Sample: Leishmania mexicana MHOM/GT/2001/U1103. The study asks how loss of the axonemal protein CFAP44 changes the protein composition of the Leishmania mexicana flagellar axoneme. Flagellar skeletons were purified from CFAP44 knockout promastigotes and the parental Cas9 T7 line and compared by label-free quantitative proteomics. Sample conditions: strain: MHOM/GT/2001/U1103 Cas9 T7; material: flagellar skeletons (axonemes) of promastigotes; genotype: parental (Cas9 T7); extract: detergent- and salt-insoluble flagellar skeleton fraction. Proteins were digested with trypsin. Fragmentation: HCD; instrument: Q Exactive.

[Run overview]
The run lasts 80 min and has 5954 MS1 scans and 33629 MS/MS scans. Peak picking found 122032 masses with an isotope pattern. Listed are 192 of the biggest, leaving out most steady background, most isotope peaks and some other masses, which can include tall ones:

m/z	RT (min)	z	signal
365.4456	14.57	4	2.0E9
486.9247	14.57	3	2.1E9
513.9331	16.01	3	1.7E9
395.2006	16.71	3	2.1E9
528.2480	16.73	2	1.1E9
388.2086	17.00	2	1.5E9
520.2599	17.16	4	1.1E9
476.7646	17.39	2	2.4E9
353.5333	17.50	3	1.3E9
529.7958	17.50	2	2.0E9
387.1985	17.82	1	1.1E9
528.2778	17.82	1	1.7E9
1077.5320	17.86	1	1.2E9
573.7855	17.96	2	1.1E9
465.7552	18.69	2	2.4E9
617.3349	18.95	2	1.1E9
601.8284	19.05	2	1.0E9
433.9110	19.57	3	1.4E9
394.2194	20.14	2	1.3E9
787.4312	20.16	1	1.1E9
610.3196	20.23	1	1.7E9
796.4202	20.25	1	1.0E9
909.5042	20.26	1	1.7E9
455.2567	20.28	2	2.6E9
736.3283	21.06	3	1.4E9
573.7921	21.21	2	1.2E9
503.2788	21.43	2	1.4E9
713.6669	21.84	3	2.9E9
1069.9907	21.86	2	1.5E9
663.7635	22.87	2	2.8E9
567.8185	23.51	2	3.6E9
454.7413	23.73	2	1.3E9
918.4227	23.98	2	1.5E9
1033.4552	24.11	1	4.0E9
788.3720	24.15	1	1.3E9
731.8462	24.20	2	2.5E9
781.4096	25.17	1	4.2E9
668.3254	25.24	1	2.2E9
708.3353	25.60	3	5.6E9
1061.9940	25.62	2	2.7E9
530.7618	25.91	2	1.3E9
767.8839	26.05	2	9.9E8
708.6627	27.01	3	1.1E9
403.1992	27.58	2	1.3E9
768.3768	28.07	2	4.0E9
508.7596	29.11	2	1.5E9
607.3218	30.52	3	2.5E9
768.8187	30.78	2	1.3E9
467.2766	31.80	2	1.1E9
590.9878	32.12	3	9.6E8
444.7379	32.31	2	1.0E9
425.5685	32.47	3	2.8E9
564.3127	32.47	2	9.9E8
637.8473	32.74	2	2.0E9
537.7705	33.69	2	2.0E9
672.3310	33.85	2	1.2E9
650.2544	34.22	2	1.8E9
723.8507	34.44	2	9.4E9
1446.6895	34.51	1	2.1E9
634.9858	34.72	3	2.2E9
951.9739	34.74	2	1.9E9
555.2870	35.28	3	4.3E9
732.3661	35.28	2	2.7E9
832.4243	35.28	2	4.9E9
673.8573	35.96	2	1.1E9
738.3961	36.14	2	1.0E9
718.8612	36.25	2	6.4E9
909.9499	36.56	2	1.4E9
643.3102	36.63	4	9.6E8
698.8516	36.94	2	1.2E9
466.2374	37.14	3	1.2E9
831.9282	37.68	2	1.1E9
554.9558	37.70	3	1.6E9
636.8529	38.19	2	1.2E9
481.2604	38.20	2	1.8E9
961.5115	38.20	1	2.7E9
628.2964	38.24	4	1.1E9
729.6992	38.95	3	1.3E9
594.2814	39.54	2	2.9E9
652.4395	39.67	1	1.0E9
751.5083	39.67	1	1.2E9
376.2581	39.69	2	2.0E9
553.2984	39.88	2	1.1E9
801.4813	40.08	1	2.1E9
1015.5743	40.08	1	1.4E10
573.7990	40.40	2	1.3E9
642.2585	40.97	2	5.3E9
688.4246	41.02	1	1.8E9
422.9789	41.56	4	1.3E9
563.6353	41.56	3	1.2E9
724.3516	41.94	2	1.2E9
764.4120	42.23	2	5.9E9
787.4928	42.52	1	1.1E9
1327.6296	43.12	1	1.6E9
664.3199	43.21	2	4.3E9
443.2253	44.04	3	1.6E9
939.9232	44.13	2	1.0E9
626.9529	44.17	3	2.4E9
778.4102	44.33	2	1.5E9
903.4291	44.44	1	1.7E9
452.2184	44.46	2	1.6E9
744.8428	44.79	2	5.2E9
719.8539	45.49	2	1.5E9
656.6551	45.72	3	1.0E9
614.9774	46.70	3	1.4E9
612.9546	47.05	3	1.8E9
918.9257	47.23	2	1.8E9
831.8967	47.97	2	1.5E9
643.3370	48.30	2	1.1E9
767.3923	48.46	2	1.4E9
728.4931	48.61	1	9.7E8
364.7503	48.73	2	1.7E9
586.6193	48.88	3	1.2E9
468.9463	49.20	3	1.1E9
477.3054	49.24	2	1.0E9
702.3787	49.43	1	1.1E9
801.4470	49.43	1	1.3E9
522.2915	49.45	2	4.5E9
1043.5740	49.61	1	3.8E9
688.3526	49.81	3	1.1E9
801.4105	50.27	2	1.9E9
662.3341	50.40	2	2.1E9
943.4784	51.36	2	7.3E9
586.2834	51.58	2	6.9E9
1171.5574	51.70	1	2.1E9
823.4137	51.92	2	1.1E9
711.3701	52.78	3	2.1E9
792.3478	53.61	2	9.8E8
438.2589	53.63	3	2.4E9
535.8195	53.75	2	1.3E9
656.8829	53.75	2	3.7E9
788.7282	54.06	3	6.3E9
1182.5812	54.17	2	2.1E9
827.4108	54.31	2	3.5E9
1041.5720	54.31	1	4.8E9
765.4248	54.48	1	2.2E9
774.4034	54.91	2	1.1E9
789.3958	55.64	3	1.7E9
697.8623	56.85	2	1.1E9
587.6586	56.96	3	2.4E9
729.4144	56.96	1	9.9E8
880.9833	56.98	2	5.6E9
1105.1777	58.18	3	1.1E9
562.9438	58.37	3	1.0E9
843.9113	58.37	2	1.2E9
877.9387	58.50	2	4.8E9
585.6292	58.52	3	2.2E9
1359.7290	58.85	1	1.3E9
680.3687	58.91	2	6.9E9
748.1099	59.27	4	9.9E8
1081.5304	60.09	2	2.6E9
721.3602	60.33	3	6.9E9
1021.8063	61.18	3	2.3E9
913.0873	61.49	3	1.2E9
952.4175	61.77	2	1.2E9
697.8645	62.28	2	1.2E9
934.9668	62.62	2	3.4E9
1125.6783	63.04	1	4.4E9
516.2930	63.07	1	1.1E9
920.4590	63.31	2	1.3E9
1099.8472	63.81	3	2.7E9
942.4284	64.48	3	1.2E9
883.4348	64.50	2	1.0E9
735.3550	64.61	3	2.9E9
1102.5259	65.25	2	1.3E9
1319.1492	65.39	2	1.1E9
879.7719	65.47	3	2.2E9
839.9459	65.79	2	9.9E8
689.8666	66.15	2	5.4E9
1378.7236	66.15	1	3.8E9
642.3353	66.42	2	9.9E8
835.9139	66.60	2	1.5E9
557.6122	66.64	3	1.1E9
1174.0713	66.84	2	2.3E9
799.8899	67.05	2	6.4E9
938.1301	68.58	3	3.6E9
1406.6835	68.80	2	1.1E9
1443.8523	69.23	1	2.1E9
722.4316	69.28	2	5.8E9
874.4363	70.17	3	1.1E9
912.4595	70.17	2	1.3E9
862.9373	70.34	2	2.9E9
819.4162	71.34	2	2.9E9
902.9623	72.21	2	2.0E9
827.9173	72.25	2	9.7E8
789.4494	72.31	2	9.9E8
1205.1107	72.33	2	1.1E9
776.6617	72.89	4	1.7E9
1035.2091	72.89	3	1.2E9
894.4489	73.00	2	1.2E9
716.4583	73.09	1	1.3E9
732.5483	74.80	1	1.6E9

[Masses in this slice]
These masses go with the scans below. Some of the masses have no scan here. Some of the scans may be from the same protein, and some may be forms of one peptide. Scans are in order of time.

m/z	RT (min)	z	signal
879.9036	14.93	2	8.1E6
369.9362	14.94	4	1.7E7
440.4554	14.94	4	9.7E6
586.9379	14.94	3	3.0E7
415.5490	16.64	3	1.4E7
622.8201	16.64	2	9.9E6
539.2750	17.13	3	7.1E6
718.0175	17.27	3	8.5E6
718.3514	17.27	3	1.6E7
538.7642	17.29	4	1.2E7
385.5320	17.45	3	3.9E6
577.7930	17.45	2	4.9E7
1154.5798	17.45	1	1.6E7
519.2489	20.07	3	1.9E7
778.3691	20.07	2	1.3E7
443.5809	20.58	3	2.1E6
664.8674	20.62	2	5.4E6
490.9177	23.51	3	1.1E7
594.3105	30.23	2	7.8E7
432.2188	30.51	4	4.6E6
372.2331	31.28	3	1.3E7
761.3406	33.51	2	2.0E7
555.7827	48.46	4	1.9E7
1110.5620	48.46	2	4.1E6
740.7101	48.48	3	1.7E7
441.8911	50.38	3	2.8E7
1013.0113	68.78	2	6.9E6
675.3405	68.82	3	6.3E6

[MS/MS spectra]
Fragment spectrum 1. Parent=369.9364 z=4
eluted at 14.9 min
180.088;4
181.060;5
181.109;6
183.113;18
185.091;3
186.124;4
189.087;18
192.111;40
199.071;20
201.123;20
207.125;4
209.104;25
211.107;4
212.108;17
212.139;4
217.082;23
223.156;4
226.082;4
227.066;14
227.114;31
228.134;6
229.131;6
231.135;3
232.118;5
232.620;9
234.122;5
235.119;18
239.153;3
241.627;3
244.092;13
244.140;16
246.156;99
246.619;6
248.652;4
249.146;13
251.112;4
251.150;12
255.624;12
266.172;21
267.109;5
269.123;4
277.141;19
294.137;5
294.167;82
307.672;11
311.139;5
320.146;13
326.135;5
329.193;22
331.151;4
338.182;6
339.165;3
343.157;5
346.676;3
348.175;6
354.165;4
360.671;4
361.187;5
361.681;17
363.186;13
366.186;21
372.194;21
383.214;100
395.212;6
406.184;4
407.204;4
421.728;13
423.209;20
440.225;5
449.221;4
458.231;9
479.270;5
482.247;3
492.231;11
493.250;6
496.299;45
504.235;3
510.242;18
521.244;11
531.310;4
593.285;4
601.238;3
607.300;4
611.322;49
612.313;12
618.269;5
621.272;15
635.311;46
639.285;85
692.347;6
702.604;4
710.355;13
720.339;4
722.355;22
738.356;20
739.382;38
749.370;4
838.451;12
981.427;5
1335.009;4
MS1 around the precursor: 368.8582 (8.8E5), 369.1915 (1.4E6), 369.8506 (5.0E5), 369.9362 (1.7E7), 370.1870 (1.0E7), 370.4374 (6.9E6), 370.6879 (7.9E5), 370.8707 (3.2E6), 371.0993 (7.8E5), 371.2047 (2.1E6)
Peak assignments:
246.156,y2
383.214,y3
192.111,y3++
496.299,y4
248.652,y4++
611.322,y5
739.382,y6
838.451,y7
294.167,b2
423.209,b3
212.108,b3++
510.242,b4
255.624,b4++
639.285,b5
320.146,b5++
738.356,b6
229.131,y2-NH3
366.186,y3-NH3
479.270,y4-NH3
722.355,y6-NH3
361.187,y6-H2O++
361.681,y6-NH3++
277.141,b2-NH3
406.184,b3-NH3
492.231,b4-H2O
246.619,b4-H2O++
621.272,b5-H2O
311.139,b5-H2O++
720.339,b6-H2O
360.671,b6-H2O++
266.172,a2
395.212,a3
482.247,a4
710.355,a6
181.109,int. HA-CO
189.087,int. ES-CO
199.071,int. ES-H2O
209.104,int. HA
217.082,int. ES
223.156,int. LH-CO
228.134,int. VQ
244.092,int. QD
251.150,int. LH
267.109,int. HE
Potential peptides: {"RHESEVQDLHAR": "90%"}
Protein: Basal body component (LMXM_24_2180, E9AX64)

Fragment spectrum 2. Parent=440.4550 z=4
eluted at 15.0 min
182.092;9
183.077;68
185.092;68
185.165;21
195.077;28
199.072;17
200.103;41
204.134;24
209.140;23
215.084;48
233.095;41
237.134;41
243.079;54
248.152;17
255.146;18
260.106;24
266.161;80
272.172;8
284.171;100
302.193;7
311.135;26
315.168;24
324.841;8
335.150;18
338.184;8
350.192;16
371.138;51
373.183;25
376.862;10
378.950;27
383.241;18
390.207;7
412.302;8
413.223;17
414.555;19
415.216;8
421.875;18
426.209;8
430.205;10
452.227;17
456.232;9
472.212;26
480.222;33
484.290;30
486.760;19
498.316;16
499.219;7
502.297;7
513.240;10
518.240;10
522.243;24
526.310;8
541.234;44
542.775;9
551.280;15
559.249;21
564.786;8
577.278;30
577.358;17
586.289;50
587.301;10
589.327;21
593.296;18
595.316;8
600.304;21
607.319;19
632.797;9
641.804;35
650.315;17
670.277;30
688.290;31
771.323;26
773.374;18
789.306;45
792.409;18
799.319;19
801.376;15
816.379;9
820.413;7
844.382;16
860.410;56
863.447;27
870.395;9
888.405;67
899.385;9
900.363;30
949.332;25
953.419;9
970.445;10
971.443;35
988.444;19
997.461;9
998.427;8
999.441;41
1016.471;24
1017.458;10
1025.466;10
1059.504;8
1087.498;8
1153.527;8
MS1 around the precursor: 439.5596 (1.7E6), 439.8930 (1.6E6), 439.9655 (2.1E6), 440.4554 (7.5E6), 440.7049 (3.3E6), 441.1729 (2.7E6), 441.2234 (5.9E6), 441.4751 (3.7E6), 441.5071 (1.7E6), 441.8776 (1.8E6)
Peak assignments:
284.171,y2
383.241,y3
484.290,y4
542.775,y9++
586.289,y10++
650.315,y11++
1017.458,b9
266.161,y2-H2O
595.316,y5-H2O
577.278,y10-H2O++
641.804,y11-NH3++
243.079,b2-H2O
371.138,b3-H2O
999.441,b9-H2O
233.095,a2
338.184,int. TVH
430.205,int. SARD
Potential peptides: {"EMQAQSARDEETVHK": "90%"}
Protein: Basal body component (LMXM_24_2180, E9AX64)

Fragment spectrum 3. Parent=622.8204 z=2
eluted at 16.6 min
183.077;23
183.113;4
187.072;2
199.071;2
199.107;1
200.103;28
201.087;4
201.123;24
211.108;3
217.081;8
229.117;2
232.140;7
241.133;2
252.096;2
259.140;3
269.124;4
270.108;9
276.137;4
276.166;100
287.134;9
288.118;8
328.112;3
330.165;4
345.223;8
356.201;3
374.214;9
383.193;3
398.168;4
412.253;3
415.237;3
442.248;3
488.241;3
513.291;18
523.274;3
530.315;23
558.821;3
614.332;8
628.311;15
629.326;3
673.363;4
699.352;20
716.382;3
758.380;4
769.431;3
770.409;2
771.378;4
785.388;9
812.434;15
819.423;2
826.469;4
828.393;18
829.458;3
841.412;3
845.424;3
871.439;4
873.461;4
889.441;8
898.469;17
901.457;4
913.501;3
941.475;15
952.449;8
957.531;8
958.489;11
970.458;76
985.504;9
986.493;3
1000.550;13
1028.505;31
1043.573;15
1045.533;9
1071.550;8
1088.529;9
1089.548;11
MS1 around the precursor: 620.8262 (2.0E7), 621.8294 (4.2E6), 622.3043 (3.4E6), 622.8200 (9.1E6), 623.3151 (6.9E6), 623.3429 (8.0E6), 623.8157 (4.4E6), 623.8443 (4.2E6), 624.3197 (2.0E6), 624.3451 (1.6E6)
Peak assignments:
530.315,y4
716.382,y6
829.458,y7
415.237,y7++
958.489,y8
1045.533,y9
523.274,y9++
200.103,b2
287.134,b3
442.248,y3-NH3
513.291,y4-NH3
628.311,y5-NH3
699.352,y6-NH3
812.434,y7-NH3
941.475,y8-NH3
1028.505,y9-NH3
183.077,b2-NH3
269.124,b3-H2O
270.108,b3-NH3
398.168,b4-H2O
259.140,a3
330.165,int. SEL
356.201,int. AQR
Potential peptides: {"AQSELADAQRR": "95%"}
Protein: Basal body component (LMXM_24_2180, E9AX64)

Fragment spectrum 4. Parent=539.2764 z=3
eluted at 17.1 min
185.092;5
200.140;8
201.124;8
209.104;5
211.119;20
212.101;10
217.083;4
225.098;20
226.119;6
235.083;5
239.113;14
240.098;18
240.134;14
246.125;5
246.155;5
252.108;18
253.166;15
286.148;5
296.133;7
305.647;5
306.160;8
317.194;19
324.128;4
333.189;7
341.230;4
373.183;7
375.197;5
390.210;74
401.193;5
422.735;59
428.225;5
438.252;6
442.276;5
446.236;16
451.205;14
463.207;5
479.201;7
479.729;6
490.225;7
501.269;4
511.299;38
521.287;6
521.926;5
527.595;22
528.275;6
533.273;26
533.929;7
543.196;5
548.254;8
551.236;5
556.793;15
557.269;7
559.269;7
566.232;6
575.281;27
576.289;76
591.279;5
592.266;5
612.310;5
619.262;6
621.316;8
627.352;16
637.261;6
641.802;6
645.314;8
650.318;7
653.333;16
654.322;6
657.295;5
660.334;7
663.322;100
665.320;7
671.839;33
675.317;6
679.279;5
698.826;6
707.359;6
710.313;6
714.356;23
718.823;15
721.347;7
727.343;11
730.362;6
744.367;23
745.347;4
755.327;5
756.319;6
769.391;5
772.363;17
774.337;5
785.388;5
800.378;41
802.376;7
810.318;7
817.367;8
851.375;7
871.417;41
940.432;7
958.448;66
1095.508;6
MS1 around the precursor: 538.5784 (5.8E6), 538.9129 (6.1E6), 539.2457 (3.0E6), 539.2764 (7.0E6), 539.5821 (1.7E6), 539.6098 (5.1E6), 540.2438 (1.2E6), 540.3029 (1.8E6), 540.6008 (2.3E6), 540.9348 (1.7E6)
Peak assignments:
246.155,y2
317.194,y3
446.236,y4
575.281,y5
422.735,y7++
744.367,y12++
772.363,b6
650.318,b10++
721.347,b12++
428.225,y4-H2O
557.269,y5-H2O
714.356,y6-NH3
556.793,y9-NH3++
621.316,y10-NH3++
671.839,y11-NH3++
239.113,b2-H2O
240.098,b2-NH3
755.327,b6-NH3
641.802,b10-NH3++
533.273,precursor-H2O+++
528.275,int. EREL
Potential peptides: {"QQTERELREEAAR": "99%"}
Protein: Basal body component (LMXM_24_2180, E9AX64)
Looks chimeric with: LSGM[Oxidation]NHSAHSWGTGR/3 at m/z 538.58, with b2 201.124, y3 333.189, y4 390.210, y5 576.289, y6 663.322, y7 800.378, y8 871.417, y9 958.448, y10 1095.508

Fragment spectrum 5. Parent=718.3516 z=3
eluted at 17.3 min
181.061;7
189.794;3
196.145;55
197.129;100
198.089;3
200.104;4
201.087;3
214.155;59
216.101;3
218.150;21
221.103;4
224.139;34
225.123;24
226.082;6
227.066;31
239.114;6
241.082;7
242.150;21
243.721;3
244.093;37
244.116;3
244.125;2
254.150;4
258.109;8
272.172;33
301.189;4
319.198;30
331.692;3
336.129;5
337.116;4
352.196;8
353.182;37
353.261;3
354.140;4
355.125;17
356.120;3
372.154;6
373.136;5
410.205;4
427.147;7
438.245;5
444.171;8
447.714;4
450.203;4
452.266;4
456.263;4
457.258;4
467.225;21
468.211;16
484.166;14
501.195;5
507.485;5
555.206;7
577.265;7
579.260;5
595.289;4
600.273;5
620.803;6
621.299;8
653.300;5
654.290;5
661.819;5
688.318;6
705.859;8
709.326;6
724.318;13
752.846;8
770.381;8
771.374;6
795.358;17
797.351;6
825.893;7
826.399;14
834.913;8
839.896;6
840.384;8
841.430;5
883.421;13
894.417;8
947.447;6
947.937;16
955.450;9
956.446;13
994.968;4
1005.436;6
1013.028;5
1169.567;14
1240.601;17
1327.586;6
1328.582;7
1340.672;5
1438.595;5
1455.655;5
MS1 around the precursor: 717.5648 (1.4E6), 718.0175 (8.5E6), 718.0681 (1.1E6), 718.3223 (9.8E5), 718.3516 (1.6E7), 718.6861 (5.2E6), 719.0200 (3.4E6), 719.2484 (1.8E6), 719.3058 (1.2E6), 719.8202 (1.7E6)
Peak assignments:
218.150,y2
319.198,y3
456.263,y4
1169.567,y10
1240.601,y11
620.803,y11++
705.859,y13++
770.381,y14++
242.150,b2
301.189,y3-H2O
438.245,y4-H2O
661.819,y12-NH3++
825.893,y15-NH3++
883.421,y16-NH3++
947.447,y17-NH3++
224.139,b2-H2O
225.123,b2-NH3
352.196,b3-H2O
353.182,b3-NH3
467.225,b4-H2O
468.211,b4-NH3
595.289,b5-H2O
724.318,b6-H2O
795.358,b7-H2O
839.896,b15-H2O++
840.384,b15-NH3++
994.968,b18-NH3++
214.155,a2
201.087,int. EA
221.103,int. HT-H2O
239.114,int. HT
244.093,int. QD
258.109,int. QE
355.125,int. DQE-H2O
372.154,int. QDQ
373.136,int. DQE
444.171,int. DQEA
501.195,int. QDQE
621.299,y11++ 13C
826.399,y15-NH3++ 13C
Potential peptides: {"QLQDQEAVAGQREENHTAK selected as M+1": "90%"}
Protein: Basal body component (LMXM_24_2180, E9AX64)

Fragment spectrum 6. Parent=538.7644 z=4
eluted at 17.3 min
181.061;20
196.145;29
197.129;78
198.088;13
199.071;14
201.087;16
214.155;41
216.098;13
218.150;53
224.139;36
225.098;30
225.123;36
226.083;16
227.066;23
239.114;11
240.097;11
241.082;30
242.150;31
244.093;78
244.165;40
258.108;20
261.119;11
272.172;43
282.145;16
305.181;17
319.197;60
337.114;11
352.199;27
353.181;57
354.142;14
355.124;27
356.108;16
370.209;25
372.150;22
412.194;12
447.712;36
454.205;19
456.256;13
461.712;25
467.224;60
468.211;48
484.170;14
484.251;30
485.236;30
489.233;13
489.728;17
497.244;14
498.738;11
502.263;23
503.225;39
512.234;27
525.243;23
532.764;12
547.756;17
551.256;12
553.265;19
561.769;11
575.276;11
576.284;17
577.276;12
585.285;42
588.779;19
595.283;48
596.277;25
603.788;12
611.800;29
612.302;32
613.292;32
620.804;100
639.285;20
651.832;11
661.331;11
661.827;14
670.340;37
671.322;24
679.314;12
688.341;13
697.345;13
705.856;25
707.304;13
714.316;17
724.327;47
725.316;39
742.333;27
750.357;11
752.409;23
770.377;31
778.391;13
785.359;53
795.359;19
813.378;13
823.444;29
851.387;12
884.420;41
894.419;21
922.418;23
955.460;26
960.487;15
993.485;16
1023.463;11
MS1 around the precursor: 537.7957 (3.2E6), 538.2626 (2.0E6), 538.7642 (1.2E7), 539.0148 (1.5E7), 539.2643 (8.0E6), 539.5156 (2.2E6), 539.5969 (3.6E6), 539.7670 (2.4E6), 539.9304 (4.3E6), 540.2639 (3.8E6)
Peak assignments:
218.150,y2
319.197,y3
456.256,y4
585.285,y10++
620.804,y11++
670.340,y12++
705.856,y13++
770.377,y14++
242.150,b2
370.209,b3
485.236,b4
613.292,b5
742.333,b6
813.378,b7
576.284,y10-H2O++
611.800,y11-H2O++
661.331,y12-H2O++
661.827,y12-NH3++
697.345,y13-NH3++
224.139,b2-H2O
225.123,b2-NH3
352.199,b3-H2O
353.181,b3-NH3
467.224,b4-H2O
468.211,b4-NH3
595.283,b5-H2O
724.327,b6-H2O
725.316,b6-NH3
795.359,b7-H2O
1023.463,b10-NH3
214.155,a2
201.087,int. EA
216.098,int. QD-CO
239.114,int. HT
240.097,int. QE-H2O
244.093,int. QD
258.108,int. QE
372.150,int. QDQ
612.302,y11-H2O++ 13C
Potential peptides: {"QLQDQEAVAGQREENHTAK": "99%"}
Protein: Basal body component (LMXM_24_2180, E9AX64)

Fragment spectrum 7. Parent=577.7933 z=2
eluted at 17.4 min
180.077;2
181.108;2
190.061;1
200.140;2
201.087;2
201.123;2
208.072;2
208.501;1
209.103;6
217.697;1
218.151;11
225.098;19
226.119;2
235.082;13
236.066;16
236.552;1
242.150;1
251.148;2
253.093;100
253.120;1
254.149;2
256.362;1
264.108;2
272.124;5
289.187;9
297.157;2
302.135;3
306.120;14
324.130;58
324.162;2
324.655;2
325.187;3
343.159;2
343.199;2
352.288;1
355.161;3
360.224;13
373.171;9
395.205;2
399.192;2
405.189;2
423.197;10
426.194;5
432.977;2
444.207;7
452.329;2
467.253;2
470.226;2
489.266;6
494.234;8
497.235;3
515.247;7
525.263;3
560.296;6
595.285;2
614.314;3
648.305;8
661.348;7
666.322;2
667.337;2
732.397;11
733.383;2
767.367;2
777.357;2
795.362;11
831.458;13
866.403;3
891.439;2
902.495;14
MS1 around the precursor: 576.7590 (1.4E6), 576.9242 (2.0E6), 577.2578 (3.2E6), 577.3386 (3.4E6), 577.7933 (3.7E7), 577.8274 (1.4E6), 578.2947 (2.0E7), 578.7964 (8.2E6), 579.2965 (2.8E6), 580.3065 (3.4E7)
Peak assignments:
218.151,y2
289.187,y3
360.224,y4
489.266,y5
560.296,y6
661.348,y7
732.397,y8
831.458,y9
902.495,y10
253.093,b2
324.130,b3
423.197,b4
494.234,b5
595.285,b6
666.322,b7
795.362,b8
866.403,b9
200.140,y2-H2O
201.123,y2-NH3
343.199,y4-NH3
235.082,b2-H2O
306.120,b3-H2O
405.189,b4-H2O
648.305,b7-H2O
324.655,b7-H2O++
777.357,b8-H2O
225.098,a2
395.205,a4
767.367,a8
181.108,int. HA-CO
201.087,int. AE
209.103,int. HA
242.150,int. AVA
272.124,int. AEA
302.135,int. TAE
343.159,int. AEAA
373.171,int. ATAE
Potential peptides: {"DHAVATAEAAAK": "99%"}
Protein: Basal body component (LMXM_24_2180, E9AX64)

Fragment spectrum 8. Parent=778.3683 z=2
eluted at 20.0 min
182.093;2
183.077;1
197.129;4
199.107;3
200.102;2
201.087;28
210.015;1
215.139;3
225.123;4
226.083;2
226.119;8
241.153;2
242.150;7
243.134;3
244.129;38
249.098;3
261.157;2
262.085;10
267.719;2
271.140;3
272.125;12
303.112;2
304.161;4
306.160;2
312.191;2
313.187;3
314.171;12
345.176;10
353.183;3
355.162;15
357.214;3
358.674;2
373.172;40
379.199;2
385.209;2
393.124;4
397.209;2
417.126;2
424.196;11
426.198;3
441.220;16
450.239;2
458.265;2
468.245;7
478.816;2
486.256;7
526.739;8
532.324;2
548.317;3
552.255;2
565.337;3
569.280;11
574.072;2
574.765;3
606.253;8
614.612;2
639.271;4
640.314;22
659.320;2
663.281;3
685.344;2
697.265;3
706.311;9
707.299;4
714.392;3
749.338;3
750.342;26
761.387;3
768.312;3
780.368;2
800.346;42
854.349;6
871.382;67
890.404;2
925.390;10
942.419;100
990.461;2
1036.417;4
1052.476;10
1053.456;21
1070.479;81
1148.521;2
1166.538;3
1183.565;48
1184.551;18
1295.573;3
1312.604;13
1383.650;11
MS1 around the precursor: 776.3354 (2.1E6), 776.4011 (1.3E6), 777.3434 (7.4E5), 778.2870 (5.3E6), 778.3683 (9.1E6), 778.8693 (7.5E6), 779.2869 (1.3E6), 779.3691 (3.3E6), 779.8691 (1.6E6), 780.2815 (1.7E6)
Peak assignments:
304.161,y2
441.220,y3
569.280,y4
640.314,y5
800.346,y6
871.382,y7
942.419,y8
1070.479,y9
1183.565,y10
1312.604,y11
1383.650,y12
244.129,b3
373.172,b4
486.256,b5
685.344,b7
424.196,y3-NH3
552.255,y4-NH3
854.349,y7-NH3
925.390,y8-NH3
1052.476,y9-H2O
1053.456,y9-NH3
526.739,y9-H2O++
1166.538,y10-NH3
1295.573,y11-NH3
226.119,b3-H2O
355.162,b4-H2O
468.245,b5-H2O
345.176,a4
183.077,int. AE-H2O
200.102,int. QA
201.087,int. AE
215.139,int. EL-CO
225.123,int. EL-H2O
242.150,int. LQ
243.134,int. EL
271.140,int. QAA
272.125,int. AAE
303.112,int. AAC[Carbamidomethyl]
313.187,int. LQA
314.171,int. AEL
385.209,int. AAEL
Potential peptides: {"TAAELQAAC[Carbamidomethyl]AQHER": "99%"}
Protein: Basal body component (LMXM_24_2180, E9AX64)

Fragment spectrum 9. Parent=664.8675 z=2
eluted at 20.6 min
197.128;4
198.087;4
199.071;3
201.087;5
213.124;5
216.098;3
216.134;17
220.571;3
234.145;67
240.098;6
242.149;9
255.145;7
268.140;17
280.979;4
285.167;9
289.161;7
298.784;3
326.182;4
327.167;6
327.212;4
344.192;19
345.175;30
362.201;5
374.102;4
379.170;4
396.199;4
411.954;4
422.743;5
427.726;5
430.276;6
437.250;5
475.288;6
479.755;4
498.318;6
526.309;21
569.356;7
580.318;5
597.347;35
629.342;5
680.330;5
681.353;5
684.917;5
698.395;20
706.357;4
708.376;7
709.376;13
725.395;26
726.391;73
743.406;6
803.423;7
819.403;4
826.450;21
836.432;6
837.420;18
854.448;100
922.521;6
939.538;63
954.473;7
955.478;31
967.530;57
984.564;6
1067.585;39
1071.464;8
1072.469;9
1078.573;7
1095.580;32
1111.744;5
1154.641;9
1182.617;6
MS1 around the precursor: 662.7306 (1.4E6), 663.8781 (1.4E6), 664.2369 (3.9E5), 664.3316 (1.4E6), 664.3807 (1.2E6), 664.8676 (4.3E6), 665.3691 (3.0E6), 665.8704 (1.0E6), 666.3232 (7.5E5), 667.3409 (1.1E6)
Peak assignments:
234.145,y2
362.201,y3
475.288,y4
803.423,y7
285.167,b2
526.309,b4
597.347,b5
726.391,b6
854.448,b7
427.726,b7++
967.530,b8
1095.580,b9
1182.617,b10
216.134,y2-H2O
344.192,y3-H2O
345.175,y3-NH3
268.140,b2-NH3
396.199,b3-NH3
580.318,b5-NH3
708.376,b6-H2O
836.432,b7-H2O
837.420,b7-NH3
698.395,a6
826.450,a7
939.538,a8
198.087,int. QS-H2O
201.087,int. AE
216.098,int. QS
242.149,int. QL
Potential peptides: {"QRQLAEQLQSK": "99%"}
Protein: Basal body component (LMXM_24_2180, E9AX64)

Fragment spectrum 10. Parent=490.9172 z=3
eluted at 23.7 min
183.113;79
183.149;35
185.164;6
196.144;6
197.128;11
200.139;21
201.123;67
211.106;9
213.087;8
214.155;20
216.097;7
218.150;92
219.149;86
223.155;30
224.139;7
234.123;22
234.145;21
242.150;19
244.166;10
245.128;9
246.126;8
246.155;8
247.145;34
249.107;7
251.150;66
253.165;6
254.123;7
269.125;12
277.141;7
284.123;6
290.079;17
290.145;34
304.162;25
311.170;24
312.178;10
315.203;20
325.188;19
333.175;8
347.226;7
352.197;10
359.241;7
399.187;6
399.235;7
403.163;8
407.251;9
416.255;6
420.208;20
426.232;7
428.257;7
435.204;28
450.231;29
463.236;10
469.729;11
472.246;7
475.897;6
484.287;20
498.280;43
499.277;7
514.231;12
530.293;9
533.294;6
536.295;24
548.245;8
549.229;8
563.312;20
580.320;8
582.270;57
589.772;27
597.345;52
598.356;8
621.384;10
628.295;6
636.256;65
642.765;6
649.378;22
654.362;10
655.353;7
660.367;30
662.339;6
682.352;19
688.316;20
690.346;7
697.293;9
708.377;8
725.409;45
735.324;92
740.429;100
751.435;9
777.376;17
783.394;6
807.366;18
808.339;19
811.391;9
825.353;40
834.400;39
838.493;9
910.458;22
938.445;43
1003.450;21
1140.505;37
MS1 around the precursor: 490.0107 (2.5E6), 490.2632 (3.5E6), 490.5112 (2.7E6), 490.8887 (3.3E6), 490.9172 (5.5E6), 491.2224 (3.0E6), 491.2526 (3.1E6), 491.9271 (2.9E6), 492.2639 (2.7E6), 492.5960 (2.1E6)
Peak assignments:
218.150,y2
333.175,y3
420.208,y4
533.294,y5
662.339,y6
251.150,b2
407.251,b3
649.378,b5
938.445,b7
469.729,b7++
200.139,y2-H2O
201.123,y2-NH3
223.155,a2
621.384,a5
910.458,a7
Potential peptides: {"LHRLEC[Carbamidomethyl]ELSDAK": "99%"}
Protein: Basal body component (LMXM_24_2180, E9AX64)
Looks chimeric with: EVM[Oxidation]NRQDFMER/3 at m/z 490.89, with y2 304.162, y3 435.204, y4 582.270, y5 697.293, y6 825.353

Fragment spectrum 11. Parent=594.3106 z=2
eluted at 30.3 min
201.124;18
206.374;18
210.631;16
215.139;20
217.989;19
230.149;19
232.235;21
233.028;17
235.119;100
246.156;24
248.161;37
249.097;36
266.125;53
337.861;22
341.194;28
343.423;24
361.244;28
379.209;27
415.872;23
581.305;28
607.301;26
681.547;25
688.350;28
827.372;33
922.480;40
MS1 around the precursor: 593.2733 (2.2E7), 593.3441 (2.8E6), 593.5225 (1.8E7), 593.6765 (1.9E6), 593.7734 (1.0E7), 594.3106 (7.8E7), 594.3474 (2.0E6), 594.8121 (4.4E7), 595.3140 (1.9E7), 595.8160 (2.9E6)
Peak assignments:
248.161,y2
361.244,y3
266.125,b2
379.209,b3
581.305,b5
827.372,b7
230.149,y2-H2O
249.097,b2-NH3
215.139,int. LT
Potential peptides: {"HQLTTMDLTK": "99%"}
Protein: Basal body component (LMXM_24_2180, E9AX64)

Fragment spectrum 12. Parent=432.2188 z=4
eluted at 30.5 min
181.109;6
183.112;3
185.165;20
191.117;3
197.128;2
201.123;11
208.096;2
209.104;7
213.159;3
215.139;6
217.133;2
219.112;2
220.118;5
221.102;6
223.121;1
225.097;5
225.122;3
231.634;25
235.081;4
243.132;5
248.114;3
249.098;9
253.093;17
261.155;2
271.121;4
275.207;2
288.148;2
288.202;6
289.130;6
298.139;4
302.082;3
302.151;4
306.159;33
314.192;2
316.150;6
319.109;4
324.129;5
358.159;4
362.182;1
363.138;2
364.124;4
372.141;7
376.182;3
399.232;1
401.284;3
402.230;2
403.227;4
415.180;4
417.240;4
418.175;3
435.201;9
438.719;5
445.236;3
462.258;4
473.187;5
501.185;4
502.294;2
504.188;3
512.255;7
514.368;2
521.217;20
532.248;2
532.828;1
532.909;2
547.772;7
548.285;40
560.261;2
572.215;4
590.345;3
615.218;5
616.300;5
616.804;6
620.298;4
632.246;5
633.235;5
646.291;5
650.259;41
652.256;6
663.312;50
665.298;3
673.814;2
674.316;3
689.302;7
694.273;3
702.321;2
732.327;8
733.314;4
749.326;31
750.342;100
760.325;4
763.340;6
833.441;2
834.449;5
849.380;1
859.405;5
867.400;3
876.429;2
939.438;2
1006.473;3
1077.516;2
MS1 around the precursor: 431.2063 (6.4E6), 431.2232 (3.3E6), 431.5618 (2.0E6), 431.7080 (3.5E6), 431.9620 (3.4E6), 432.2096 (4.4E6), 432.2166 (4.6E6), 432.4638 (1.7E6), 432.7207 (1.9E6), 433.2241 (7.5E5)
Peak assignments:
462.258,y3
231.634,y3++
876.429,y7
438.719,y7++
512.255,y8++
547.772,y9++
616.300,y10++
673.814,y11++
316.150,b5++
702.321,b6
314.192,y2-NH3
445.236,y3-NH3
223.121,y3-NH3++
560.261,y4-NH3
689.302,y5-NH3
859.405,y7-NH3
1006.473,y8-NH3
1077.516,y9-NH3
665.298,y11-NH3++
225.122,b2-NH3
362.182,b3-NH3
616.804,y10++ 13C
674.316,y11++ 13C
Potential peptides: {"LQHDHAFGIEDMRR selected as M+1": "85%"}
Protein: Basal body component (LMXM_24_2180, E9AX64)

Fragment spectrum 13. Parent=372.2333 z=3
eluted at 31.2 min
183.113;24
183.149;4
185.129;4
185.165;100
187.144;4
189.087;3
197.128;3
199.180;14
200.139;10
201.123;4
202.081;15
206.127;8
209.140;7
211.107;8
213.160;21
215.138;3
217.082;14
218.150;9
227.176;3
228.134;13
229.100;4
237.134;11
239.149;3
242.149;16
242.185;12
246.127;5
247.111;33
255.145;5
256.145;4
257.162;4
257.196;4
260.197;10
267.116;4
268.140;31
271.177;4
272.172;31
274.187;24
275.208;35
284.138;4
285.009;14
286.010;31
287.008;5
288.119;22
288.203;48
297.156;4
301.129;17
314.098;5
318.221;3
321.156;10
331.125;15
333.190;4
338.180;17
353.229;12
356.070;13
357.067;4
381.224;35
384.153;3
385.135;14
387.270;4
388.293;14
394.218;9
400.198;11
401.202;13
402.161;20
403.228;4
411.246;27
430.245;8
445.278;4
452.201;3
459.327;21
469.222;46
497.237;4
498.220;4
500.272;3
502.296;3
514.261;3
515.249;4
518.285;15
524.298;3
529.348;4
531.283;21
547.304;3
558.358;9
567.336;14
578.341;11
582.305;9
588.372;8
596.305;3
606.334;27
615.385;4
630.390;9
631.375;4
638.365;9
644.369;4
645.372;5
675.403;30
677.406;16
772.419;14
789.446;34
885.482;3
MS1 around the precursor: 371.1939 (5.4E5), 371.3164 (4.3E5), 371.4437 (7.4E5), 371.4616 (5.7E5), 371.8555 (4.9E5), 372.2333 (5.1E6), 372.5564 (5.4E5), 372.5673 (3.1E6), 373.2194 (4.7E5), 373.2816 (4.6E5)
Peak assignments:
275.208,y2
388.293,y3
459.327,y4
588.372,y5
675.403,y6
789.446,y7
213.160,b2
257.196,y2-H2O
772.419,y7-NH3
185.165,a2
288.119,int. SEA
331.125,int. NSE
401.202,int. SEAL
402.161,int. NSEA
Potential peptides: {"LVLNSEALKK": "99%"}
Protein: Basal body component (LMXM_24_2180, E9AX64)

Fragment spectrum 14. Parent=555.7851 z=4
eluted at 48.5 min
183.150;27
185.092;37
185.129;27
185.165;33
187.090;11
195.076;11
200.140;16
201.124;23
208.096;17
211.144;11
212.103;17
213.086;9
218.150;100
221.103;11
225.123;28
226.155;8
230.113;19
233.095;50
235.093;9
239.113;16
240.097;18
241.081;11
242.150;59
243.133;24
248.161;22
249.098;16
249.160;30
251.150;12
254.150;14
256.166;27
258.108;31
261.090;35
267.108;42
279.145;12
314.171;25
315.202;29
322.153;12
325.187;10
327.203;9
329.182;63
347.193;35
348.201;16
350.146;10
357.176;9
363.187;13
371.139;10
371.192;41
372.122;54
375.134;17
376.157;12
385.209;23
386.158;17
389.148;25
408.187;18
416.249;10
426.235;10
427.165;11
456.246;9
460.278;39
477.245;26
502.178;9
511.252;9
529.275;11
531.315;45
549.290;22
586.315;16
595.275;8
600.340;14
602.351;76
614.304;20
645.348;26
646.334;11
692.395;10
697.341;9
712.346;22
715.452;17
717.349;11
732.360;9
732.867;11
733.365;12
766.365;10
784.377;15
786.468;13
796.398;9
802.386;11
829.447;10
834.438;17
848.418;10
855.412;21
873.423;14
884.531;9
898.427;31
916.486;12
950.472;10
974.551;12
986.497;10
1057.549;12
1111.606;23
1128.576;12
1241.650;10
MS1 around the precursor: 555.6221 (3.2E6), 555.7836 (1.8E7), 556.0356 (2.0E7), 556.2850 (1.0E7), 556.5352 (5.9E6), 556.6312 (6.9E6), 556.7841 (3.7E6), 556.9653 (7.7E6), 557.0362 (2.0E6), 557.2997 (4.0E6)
Peak assignments:
218.150,y2
347.193,y3
460.278,y4
531.315,y5
602.351,y6
786.468,y8
974.551,y10
1111.606,y11
242.150,b2
371.192,b3
200.140,y2-H2O
201.124,y2-NH3
329.182,y3-H2O
225.123,b2-NH3
256.166,int. ALA
314.171,int. ALE
327.203,int. ALAA
348.201,int. PIH
371.139,int. QEM-H2O
385.209,int. AALE
389.148,int. QEM
477.245,int. PIHE
614.304,int. PIHEH
Potential peptides: {"IQEMMPIHEHTSALAALEAK": "99%"}
Protein: Basal body component (LMXM_24_2180, E9AX64)
Looks chimeric with: GAPGVAADLSHIYTPAK/3 at m/z 556.63, with y3 315.202, y4 416.249, y6 692.395, y8 916.486

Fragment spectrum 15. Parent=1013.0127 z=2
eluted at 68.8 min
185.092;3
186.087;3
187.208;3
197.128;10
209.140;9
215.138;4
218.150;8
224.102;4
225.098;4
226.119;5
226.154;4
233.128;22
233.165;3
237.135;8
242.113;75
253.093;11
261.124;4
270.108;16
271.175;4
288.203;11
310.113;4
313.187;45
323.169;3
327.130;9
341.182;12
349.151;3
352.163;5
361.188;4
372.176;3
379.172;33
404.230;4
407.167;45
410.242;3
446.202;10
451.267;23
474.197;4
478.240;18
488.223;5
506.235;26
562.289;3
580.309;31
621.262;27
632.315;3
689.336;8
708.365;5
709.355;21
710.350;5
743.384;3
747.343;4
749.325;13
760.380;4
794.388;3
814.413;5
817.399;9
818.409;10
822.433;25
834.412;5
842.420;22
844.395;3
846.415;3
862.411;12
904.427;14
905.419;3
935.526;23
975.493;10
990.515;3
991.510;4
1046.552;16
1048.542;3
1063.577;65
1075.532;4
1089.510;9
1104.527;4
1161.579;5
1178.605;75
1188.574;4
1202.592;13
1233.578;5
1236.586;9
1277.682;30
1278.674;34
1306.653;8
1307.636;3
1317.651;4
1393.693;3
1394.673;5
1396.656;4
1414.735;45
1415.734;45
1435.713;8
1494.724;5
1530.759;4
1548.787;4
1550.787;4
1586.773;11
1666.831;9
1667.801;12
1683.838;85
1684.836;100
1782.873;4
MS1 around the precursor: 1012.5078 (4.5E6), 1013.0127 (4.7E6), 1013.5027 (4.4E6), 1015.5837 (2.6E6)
Peak assignments:
288.203,y2
451.267,y3
580.309,y4
709.355,y5
822.433,y6
935.526,y7
1063.577,y8
1178.605,y9
1277.682,y10
1414.735,y11
1586.773,y13
1683.838,y14
842.420,y14++
242.113,b3
341.182,b4
747.343,b8
846.415,b9
1089.510,b11
1202.592,b12
271.175,y2-NH3
562.289,y4-H2O
1046.552,y8-NH3
1161.579,y9-NH3
1666.831,y14-NH3
224.102,b3-H2O
323.169,b4-H2O
313.187,a4
197.128,int. PV
209.140,int. HV-CO
225.098,int. DH-CO
237.135,int. HV
253.093,int. DH
270.108,int. PGD
310.113,int. GDH
352.163,int. DHV
372.176,int. LEE
407.167,int. PGDH
506.235,int. PGDHV
621.262,int. PGDHVD
1415.734,y11 13C
1684.836,y14 13C
Potential peptides: {"SGPVPGDHVDQLLEEYLR selected as M+1": "99%"}
Protein: Basal body component (LMXM_24_2180, E9AX64)

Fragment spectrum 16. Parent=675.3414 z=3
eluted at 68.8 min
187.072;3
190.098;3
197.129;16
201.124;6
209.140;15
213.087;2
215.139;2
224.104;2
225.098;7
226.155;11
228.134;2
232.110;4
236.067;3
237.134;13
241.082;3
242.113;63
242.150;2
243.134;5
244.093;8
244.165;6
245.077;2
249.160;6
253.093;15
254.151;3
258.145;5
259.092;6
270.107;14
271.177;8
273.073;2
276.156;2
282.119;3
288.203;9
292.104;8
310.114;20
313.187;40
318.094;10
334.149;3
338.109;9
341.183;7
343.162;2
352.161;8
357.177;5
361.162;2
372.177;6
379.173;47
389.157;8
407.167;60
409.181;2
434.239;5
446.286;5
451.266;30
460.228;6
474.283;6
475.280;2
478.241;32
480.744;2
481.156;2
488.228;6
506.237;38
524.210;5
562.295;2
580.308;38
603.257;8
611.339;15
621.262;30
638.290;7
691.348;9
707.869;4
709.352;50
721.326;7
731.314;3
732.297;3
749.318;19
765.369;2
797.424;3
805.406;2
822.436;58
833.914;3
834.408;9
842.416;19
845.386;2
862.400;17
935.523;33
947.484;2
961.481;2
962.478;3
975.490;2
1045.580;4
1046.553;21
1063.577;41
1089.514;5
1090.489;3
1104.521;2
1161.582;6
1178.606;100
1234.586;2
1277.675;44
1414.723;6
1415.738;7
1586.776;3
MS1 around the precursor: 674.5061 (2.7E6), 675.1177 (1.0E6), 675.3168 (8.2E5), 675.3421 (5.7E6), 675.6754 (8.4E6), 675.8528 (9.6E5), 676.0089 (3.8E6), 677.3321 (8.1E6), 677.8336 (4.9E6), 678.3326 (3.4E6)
Peak assignments:
288.203,y2
451.266,y3
580.308,y4
709.352,y5
822.436,y6
935.523,y7
1063.577,y8
1178.606,y9
1277.675,y10
1414.723,y11
707.869,y11++
1586.776,y13
842.416,y14++
242.113,b3
341.183,b4
271.177,y2-NH3
434.239,y3-NH3
562.295,y4-H2O
805.406,y6-NH3
1046.553,y8-NH3
1161.582,y9-NH3
833.914,y14-NH3++
224.104,b3-H2O
313.187,a4
197.129,int. PV
209.140,int. HV-CO
215.139,int. LE-CO
225.098,int. DH-CO
237.134,int. HV
241.082,int. EE-H2O
242.150,int. QL
243.134,int. LE
244.093,int. DQ
253.093,int. DH
254.151,int. GPV
259.092,int. EE
270.107,int. PGD
310.114,int. GDH
343.162,int. VDQ
352.161,int. DHV
357.177,int. DQL
372.177,int. LEE
407.167,int. PGDH
409.181,int. GDHV
506.237,int. PGDHV
621.262,int. PGDHVD
1415.738,y11 13C
Potential peptides: {"SGPVPGDHVDQLLEEYLR": "99%"}
Protein: Basal body component (LMXM_24_2180, E9AX64)

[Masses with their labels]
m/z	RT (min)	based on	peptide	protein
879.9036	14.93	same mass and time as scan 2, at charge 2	EMQAQSARDEETVHK	Basal body component (E9AX64)
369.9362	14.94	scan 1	RHESEVQDLHAR	Basal body component (E9AX64)
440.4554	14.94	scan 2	EMQAQSARDEETVHK	Basal body component (E9AX64)
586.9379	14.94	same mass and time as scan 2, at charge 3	EMQAQSARDEETVHK	Basal body component (E9AX64)
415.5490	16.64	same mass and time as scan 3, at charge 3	AQSELADAQRR	Basal body component (E9AX64)
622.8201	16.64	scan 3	AQSELADAQRR	Basal body component (E9AX64)
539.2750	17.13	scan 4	QQTERELREEAAR	Basal body component (E9AX64)
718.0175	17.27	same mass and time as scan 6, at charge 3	QLQDQEAVAGQREENHTAK	Basal body component (E9AX64)
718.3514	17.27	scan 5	QLQDQEAVAGQREENHTAK selected as M+1	Basal body component (E9AX64)
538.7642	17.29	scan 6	QLQDQEAVAGQREENHTAK	Basal body component (E9AX64)
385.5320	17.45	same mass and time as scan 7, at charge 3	DHAVATAEAAAK	Basal body component (E9AX64)
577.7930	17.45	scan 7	DHAVATAEAAAK	Basal body component (E9AX64)
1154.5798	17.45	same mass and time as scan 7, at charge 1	DHAVATAEAAAK	Basal body component (E9AX64)
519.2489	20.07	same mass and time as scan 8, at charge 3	TAAELQAAC[Carbamidomethyl]AQHER	Basal body component (E9AX64)
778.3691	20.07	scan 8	TAAELQAAC[Carbamidomethyl]AQHER	Basal body component (E9AX64)
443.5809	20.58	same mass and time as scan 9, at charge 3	QRQLAEQLQSK	Basal body component (E9AX64)
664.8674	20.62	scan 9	QRQLAEQLQSK	Basal body component (E9AX64)
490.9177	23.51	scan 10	LHRLEC[Carbamidomethyl]ELSDAK	Basal body component (E9AX64)
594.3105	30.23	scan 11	HQLTTMDLTK	Basal body component (E9AX64)
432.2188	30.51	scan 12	LQHDHAFGIEDMRR selected as M+1	Basal body component (E9AX64)
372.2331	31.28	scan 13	LVLNSEALKK	Basal body component (E9AX64)
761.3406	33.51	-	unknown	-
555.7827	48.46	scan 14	IQEMMPIHEHTSALAALEAK	Basal body component (E9AX64)
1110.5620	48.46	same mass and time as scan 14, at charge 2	IQEMMPIHEHTSALAALEAK	Basal body component (E9AX64)
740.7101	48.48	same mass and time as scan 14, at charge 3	IQEMMPIHEHTSALAALEAK	Basal body component (E9AX64)
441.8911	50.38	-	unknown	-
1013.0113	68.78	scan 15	SGPVPGDHVDQLLEEYLR selected as M+1	Basal body component (E9AX64)
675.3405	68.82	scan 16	SGPVPGDHVDQLLEEYLR	Basal body component (E9AX64)

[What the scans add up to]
- Scans 1, 2, 3, 4, 5, 6, 7, 8, 9, 10, 11, 12, 13, 14, 15 and 16: 14 peptides of Basal body component (LMXM_24_2180, E9AX64). These scans cover residues 9-26, 41-70, 76-100, 111-134, 193-212, 271-293, 322-335, 428-438 and 485-510 of its 1438 residues.